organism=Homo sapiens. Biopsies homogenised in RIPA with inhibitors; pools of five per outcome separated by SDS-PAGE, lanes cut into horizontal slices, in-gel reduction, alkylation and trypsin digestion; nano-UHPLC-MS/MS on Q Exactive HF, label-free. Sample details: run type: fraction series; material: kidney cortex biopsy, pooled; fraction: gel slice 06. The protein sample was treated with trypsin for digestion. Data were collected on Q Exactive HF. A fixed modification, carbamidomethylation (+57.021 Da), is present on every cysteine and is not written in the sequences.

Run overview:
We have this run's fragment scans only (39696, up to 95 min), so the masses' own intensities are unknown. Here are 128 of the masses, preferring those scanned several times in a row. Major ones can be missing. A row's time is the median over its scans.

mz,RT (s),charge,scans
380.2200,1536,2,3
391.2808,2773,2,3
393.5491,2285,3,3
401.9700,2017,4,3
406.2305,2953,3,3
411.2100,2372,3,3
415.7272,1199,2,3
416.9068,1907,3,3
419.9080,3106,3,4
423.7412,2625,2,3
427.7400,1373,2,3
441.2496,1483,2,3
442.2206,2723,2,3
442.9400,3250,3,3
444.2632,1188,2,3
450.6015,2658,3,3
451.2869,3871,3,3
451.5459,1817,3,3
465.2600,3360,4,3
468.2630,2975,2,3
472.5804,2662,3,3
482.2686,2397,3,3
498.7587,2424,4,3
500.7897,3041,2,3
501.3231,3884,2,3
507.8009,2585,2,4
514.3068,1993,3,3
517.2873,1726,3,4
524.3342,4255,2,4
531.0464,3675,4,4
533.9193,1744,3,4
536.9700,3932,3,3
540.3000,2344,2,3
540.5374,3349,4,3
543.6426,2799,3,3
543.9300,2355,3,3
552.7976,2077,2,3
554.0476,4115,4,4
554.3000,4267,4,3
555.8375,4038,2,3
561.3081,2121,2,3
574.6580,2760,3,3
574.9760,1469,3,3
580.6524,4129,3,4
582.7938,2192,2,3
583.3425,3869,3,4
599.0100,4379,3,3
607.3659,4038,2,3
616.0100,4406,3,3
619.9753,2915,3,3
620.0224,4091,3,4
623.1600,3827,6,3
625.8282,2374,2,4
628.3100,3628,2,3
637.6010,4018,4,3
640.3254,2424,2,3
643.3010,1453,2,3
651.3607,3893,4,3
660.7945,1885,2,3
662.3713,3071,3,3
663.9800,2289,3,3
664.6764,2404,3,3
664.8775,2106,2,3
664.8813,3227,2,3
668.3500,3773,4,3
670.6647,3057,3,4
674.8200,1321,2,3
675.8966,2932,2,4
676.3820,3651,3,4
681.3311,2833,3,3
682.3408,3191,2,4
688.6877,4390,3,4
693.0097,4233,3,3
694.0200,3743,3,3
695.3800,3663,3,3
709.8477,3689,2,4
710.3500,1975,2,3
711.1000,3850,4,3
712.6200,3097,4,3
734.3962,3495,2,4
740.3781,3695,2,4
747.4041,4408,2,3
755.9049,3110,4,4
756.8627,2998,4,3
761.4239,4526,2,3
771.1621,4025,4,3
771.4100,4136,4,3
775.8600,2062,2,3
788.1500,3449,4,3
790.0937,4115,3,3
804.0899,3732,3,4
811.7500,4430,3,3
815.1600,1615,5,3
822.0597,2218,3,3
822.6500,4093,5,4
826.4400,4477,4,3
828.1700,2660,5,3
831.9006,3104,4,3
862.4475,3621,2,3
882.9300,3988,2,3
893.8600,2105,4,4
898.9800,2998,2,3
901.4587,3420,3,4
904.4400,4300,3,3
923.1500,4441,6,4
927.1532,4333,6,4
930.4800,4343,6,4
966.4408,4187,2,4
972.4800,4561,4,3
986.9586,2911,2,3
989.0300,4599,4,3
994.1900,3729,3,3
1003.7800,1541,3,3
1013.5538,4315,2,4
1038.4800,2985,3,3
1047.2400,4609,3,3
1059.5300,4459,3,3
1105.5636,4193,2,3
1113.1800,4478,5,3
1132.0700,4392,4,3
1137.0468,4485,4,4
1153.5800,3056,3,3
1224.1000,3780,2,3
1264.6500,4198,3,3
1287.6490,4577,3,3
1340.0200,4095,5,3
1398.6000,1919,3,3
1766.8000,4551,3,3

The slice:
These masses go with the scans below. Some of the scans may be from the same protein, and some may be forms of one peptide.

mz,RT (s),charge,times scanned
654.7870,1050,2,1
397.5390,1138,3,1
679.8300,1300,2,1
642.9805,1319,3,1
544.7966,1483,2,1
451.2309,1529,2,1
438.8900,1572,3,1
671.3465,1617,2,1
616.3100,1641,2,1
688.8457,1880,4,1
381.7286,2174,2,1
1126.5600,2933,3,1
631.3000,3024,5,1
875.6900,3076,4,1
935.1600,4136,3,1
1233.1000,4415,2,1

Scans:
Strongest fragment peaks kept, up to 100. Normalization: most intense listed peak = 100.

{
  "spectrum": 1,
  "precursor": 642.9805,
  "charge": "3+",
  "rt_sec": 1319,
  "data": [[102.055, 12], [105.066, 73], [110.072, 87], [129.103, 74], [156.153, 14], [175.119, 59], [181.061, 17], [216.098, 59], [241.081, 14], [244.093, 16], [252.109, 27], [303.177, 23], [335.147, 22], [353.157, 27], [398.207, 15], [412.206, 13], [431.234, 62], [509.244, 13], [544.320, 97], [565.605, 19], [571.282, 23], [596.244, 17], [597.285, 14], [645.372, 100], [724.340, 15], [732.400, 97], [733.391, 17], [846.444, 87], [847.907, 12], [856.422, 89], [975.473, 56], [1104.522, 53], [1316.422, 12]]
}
Ion assignments:
645.372,y5
732.400,y6
544.320,y4
856.422,y14++
846.444,y7
110.072,H immonium
431.234,y3
175.119,y1
216.098,b2
1104.522,y9
252.109,internal HN
353.157,b3
571.282,y14+++
303.177,y2
335.147,b3-H2O
596.244,b5
244.093,internal NE
724.340,b6
412.206,b7++
509.244,internal HNEK
847.907,y14-NH3++
102.055,E immonium
Best candidate: SQHNEKVEENSTLQQR
Est. probability: 0.99

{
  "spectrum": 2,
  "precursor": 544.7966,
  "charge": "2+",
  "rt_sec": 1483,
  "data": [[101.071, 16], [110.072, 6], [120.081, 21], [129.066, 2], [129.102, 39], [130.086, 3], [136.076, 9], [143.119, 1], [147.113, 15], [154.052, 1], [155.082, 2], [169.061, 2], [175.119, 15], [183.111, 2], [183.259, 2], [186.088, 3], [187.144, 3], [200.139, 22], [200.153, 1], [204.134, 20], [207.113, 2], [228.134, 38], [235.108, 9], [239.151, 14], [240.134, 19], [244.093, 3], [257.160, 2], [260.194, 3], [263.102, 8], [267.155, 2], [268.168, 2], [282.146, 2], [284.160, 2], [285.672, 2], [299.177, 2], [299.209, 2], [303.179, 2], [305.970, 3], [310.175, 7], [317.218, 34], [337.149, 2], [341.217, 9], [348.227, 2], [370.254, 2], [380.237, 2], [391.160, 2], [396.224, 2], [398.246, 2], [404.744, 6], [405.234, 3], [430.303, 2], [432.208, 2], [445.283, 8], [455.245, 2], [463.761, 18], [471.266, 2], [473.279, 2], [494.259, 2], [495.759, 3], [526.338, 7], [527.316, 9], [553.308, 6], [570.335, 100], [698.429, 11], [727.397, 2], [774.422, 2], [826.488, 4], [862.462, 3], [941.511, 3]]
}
Ion assignments:
570.335,y5
120.081,F immonium
101.071,Q immonium
175.119,y1
698.429,y6
235.108,a2
263.102,b2
553.308,y5-NH3
826.488,y7
405.234,y7-NH3++
941.511,y8
473.279,y4
391.160,b3
285.672,y5++
303.179,y2
471.266,y8++
396.224,internal PGLQ
268.168,internal PGL
Best candidate: FDQKPGLQR
Est. probability: 0.99

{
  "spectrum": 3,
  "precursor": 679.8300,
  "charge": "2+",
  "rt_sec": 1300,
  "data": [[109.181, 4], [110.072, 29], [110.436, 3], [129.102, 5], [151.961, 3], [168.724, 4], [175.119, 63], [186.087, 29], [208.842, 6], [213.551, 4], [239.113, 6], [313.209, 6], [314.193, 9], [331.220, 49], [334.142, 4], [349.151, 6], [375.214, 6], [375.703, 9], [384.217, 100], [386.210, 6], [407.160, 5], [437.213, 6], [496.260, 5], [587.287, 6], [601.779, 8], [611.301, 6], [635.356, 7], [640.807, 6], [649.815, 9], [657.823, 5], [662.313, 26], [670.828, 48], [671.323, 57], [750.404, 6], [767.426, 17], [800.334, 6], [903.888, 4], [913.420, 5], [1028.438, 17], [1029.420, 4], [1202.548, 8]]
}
Ion assignments:
384.217,y6++
175.119,y1
671.323,precursor-NH3++
331.220,y2
670.828,precursor-H2O++
186.087,b2
110.072,H immonium
1028.438,b9
767.426,y6
375.703,y6-NH3++
314.193,y2-NH3
349.151,b3
375.214,y6-H2O++
437.213,internal DHAI
313.209,y2-H2O
587.287,y9++
800.334,b7
750.404,y6-NH3
913.420,b8
Best candidate: GQYQDHAIDRR
Est. probability: 0.99

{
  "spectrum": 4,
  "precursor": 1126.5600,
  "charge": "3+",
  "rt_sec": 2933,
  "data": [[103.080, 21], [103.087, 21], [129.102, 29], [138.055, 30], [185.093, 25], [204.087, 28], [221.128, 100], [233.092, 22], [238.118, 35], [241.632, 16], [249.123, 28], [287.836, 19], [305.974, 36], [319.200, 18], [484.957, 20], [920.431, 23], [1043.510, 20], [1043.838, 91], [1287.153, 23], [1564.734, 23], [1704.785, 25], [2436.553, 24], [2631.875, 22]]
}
Ion assignments:
221.128,a2
1043.838,y29+++ 13C
129.102,y1-H2O
249.123,b2
1704.785,y15
920.431,y8
1043.510,y29+++
319.200,y3
Best candidate: TFPSASNTQATPDLLKGQQELTQQTNEETAK isolated at M+1
Est. probability: 0.50

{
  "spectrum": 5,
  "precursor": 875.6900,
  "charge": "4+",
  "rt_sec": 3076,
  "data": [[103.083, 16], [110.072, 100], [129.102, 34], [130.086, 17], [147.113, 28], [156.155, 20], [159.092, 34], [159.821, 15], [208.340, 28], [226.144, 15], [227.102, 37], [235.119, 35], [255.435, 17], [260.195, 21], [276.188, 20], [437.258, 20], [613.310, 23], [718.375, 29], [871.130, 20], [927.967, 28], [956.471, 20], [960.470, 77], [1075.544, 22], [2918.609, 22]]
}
Ion assignments:
110.072,H immonium
960.470,y8
227.102,internal PE
235.119,b2
129.102,y1-H2O
159.092,W immonium
718.375,b6
147.113,y1
613.310,y10++
260.195,y2
130.086,y1-NH3
Best candidate: HPELLQPYDPEKNELNLQNHQPSESNWLK isolated at M+2
Est. probability: 0.45
Next best: HPELLQPYDPEKNELNLQN[Deamidated]HQPSESNWLK isolated at M+1 (0.05)
Either deamidation, or the instrument picked a heavier isotope.

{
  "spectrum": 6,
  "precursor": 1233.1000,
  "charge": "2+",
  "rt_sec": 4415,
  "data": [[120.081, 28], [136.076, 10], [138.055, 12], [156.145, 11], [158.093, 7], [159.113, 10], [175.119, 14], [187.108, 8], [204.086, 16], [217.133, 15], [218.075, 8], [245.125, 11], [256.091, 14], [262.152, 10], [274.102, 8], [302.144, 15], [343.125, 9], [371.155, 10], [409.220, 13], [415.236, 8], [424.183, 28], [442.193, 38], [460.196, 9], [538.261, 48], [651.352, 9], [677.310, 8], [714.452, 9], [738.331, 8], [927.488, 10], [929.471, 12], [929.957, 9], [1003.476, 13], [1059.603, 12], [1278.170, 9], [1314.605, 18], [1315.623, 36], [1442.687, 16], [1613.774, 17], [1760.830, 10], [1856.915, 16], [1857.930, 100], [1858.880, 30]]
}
Ion assignments:
1857.930,y16 13C
538.261,y4
442.193,b5-H2O
120.081,F immonium
1442.687,y12
1856.915,y16
175.119,y1
256.091,internal DSA-H2O
409.220,y3
1003.476,b10-H2O
245.125,y2-NH3
371.155,b4-H2O
136.076,Y immonium
159.113,a2
262.152,y2
927.488,y7
460.196,b5
651.352,y5
415.236,internal PFGL
187.108,b2
274.102,internal DSA
158.093,y1-NH3
Best candidate: SVDSAFPFGLQGNSEYLIEFSR isolated at M+2
Est. probability: 0.65
Next best: SVDSAFPFGLQGN[Deamidated]SEYLIEFSR isolated at M+1 (0.25)
Either deamidation, or the instrument picked a heavier isotope.

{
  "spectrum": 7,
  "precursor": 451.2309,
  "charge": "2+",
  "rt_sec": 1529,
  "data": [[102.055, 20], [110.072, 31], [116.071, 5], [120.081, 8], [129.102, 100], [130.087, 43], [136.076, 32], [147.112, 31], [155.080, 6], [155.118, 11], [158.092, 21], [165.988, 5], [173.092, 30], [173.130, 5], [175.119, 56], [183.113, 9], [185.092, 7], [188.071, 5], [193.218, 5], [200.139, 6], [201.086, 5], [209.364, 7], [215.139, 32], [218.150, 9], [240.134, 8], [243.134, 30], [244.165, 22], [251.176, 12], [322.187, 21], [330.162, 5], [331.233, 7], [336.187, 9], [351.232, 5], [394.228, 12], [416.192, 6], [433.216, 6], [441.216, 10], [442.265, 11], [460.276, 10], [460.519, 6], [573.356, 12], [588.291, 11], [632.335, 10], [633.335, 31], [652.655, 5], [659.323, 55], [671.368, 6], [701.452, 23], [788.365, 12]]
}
Ion assignments:
175.119,y1
659.323,y5
215.139,a2
110.072,H immonium
243.134,b2
158.092,y1-NH3
102.055,E immonium
788.365,y6
588.291,y4
441.216,y3
120.081,F immonium
330.162,y5++
Best candidate: LEAFHER
Est. probability: 0.98

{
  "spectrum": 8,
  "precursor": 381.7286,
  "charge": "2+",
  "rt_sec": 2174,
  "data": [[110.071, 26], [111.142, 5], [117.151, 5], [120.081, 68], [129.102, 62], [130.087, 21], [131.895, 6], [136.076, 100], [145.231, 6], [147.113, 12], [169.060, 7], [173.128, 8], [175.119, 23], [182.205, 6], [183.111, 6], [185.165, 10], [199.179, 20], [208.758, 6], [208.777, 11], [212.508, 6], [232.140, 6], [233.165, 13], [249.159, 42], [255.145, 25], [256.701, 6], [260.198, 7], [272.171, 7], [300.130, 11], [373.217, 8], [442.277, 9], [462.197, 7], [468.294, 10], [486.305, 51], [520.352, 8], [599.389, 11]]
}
Ion assignments: none made
Best candidate: none found

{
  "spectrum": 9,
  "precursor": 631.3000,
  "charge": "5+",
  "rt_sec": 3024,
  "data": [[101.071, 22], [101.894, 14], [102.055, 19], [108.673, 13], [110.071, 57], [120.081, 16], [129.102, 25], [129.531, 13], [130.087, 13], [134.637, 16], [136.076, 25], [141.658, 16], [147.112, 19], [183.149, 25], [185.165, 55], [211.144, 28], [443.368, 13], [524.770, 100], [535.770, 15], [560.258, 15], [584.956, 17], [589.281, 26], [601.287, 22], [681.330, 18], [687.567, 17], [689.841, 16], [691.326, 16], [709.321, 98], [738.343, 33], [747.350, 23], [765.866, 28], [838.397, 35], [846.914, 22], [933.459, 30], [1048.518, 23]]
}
Ion assignments:
709.321,y12++
110.071,H immonium
738.343,b12-H2O++
933.459,y8
765.866,y13++
747.350,b12++
601.287,y10++
101.071,Q immonium
102.055,a1
681.330,b11-NH3++
689.841,b11++
560.258,b9-H2O++
535.770,y9++
Best candidate: EQHQTEIRDLQDQLSEMHDELDSAKR isolated at M+1
Est. probability: 0.85

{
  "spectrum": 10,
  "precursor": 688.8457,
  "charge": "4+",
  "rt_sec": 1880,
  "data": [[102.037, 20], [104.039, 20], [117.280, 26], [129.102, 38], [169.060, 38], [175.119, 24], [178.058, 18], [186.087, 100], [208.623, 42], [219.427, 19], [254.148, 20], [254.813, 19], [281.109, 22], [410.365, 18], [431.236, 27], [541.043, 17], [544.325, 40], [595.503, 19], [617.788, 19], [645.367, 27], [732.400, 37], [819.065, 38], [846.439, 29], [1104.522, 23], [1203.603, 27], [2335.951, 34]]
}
Compared with scan 1, the neutral mass is about 825.43 Da heavier. Shared peaks include that scan's y1, y3, y4, y5, y6, y7 and y9.
Ion assignments:
186.087,b2
544.325,y4
169.060,b2-NH3
732.400,y6
846.439,y7
1203.603,y10
645.367,y5
431.236,y3
175.119,y1
1104.522,y9
Best candidate: ANLEELRSQHNEKVEENSTLQQR
Est. probability: 0.90

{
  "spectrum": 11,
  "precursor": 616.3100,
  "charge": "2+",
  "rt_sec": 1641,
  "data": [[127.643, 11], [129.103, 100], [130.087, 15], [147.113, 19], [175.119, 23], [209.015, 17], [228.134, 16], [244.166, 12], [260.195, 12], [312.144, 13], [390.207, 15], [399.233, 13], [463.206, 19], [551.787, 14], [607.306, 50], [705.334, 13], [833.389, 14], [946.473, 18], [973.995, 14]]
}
Ion assignments:
607.306,precursor-H2O++
175.119,y1
463.206,y3
946.473,y7
833.389,y6
551.787,y8++
399.233,b3
705.334,y5
Best candidate: ERLQLECQR
Est. probability: 0.90

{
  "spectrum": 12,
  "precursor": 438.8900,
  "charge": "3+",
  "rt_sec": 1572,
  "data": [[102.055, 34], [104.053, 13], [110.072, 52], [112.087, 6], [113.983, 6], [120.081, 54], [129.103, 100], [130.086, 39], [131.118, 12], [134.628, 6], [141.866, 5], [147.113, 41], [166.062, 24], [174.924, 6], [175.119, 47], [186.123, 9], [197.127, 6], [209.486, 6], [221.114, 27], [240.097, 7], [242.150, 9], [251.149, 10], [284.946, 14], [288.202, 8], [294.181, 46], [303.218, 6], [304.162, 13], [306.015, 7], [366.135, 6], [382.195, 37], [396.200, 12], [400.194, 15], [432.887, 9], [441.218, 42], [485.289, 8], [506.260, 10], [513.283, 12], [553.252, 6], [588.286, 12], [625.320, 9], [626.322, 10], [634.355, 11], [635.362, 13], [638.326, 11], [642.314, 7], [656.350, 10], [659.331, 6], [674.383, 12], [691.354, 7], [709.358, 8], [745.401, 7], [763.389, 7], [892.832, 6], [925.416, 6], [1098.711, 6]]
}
Compared with scan 7, the neutral mass is about 413.20 Da heavier. Shared peaks include that scan's y1, y3, y4 and y5.
Ion assignments:
120.081,F immonium
110.072,H immonium
175.119,y1
441.218,y3
102.055,a1
221.114,y3++
304.162,y2
588.286,y4
396.200,b3-H2O
638.326,b5-H2O
506.260,b8++
432.887,precursor-H2O+++
709.358,b6-H2O
240.097,b2-H2O
659.331,y5
112.087,R-NH3 immonium
Best candidate: EQRLEAFHER
Est. probability: 0.99

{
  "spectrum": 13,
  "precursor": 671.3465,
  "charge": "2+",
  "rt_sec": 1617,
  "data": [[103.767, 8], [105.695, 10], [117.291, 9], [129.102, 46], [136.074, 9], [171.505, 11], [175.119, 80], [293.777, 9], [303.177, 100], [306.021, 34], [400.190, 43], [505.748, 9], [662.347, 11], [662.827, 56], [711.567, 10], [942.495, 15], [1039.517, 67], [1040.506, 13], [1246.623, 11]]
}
Ion assignments:
303.177,y3
175.119,y1
1039.517,b10
662.827,precursor-NH3++
400.190,b3
942.495,y10
1040.506,y11-NH3
662.347,precursor-H2O++
Best candidate: RQDSAGPVLDGAR
Est. probability: 0.90

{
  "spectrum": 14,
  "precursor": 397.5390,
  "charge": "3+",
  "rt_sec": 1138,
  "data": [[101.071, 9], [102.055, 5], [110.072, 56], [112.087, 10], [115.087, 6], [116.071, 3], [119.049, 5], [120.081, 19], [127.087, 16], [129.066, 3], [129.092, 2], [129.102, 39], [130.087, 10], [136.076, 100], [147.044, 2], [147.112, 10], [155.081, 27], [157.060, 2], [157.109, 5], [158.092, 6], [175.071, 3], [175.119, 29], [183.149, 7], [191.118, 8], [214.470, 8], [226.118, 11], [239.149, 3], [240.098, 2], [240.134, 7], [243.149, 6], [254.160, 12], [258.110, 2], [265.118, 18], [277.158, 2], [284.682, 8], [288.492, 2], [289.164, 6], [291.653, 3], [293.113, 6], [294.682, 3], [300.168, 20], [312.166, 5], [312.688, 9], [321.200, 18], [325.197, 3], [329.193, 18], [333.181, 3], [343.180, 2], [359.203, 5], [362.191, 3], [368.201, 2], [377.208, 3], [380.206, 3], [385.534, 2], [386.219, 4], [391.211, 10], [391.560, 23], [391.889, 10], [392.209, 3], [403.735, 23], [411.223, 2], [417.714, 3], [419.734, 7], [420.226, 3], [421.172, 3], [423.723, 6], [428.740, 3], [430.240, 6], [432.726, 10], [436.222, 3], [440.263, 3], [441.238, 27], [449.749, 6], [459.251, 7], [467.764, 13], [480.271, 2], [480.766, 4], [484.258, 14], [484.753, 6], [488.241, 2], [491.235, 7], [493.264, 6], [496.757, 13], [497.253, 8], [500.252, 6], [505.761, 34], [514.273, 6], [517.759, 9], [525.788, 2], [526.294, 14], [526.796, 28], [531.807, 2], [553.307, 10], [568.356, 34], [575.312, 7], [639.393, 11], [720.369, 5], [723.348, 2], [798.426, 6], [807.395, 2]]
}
Ion assignments:
136.076,Y immonium
505.761,y8-NH3++
175.119,y1
441.238,y7-NH3++
300.168,y7+++
265.118,a2
329.193,y3
321.200,y5++
112.087,R-NH3 immonium
312.688,y5-NH3++
101.071,Q immonium
449.749,y7++
514.273,y8++
243.149,y4++
158.092,y1-NH3
293.113,b2
102.055,E immonium
157.109,y1-H2O
312.166,y3-NH3
377.208,y6-NH3++
421.172,b3
Best candidate: YEQERRPGR
Est. probability: 0.99

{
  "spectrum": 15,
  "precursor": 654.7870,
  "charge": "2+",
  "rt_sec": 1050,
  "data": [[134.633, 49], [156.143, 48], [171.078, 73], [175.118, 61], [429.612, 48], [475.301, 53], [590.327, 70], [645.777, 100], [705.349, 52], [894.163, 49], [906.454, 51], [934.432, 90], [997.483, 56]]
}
Ion assignments:
645.777,precursor-H2O++
934.432,y8
590.327,y5
175.118,y1
475.301,y4
705.349,y6
Best candidate: EGSTDNDDATKR
Est. probability: 0.90

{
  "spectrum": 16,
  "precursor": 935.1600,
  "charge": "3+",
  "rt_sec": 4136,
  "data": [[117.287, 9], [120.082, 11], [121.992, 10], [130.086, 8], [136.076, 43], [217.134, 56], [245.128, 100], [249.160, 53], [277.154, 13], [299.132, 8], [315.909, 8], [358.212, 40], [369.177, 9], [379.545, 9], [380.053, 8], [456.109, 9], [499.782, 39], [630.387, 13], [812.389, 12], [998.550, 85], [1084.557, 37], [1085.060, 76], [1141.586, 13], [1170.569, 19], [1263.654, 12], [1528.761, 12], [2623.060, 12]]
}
Ion assignments:
245.128,internal PF
998.550,y9
1085.060,y21++ 13C
217.134,internal PF-CO
249.160,a2
136.076,Y immonium
358.212,internal IPF
499.782,y9++
1084.557,y21++
630.387,y5
277.154,b2
1141.586,b22-H2O++
1528.761,b14-H2O
1263.654,b24++
120.082,F immonium
369.177,internal PGVD
130.086,y1-NH3
Best candidate: YIPFLPGTGRDIDTGSIPGVDQLIEK isolated at M+2
Est. probability: 0.60

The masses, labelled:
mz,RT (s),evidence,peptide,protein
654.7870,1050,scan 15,EGSTDNDDATKR,CGNL1
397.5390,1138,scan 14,YEQERRPGR,SAFB2
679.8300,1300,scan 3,GQYQDHAIDRR,SAFB2
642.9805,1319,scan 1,SQHNEKVEENSTLQQR,CGNL1
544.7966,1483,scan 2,FDQKPGLQR,CGNL1
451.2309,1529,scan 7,LEAFHER,SAFB2
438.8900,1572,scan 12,EQRLEAFHER,SAFB2
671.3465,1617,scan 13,RQDSAGPVLDGAR,CGNL1
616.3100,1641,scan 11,ERLQLECQR,SAFB2
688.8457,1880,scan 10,ANLEELRSQHNEKVEENSTLQQR,CGNL1
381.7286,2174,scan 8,unlabelled,-
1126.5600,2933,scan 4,TFPSASNTQATPDLLKGQQELTQQTNEETAK isolated at M+1 (uncertain),"CGNL1, if the peptide is right"
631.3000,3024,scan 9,EQHQTEIRDLQDQLSEMHDELDSAKR isolated at M+1,CGNL1
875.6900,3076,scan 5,HPELLQPYDPEKNELNLQNHQPSESNWLK isolated at M+2 (only a guess),"CGNL1, if the peptide is right"
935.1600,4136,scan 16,YIPFLPGTGRDIDTGSIPGVDQLIEK isolated at M+2 (uncertain),"CGNL1, if the peptide is right"
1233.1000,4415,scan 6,SVDSAFPFGLQGNSEYLIEFSR isolated at M+2 (uncertain),CGNL1

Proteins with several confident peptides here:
- Scans 1, 2, 6, 9, 10, 13 and 15: 7 peptides of Cingulin-like protein 1 (CGNL1, Q0VF96). These scans cover residues 280-292, 360-368, 388-409, 565-576, 649-671 and 694-719 of its 1302 residues. Scans 4, 5 and 16 may belong here too.
- Scans 3, 7, 11, 12 and 14: 5 peptides of Scaffold attachment factor B2 (SAFB2, Q14151). These scans cover residues 648-657, 666-674, 721-729 and 774-784 of its 953 residues.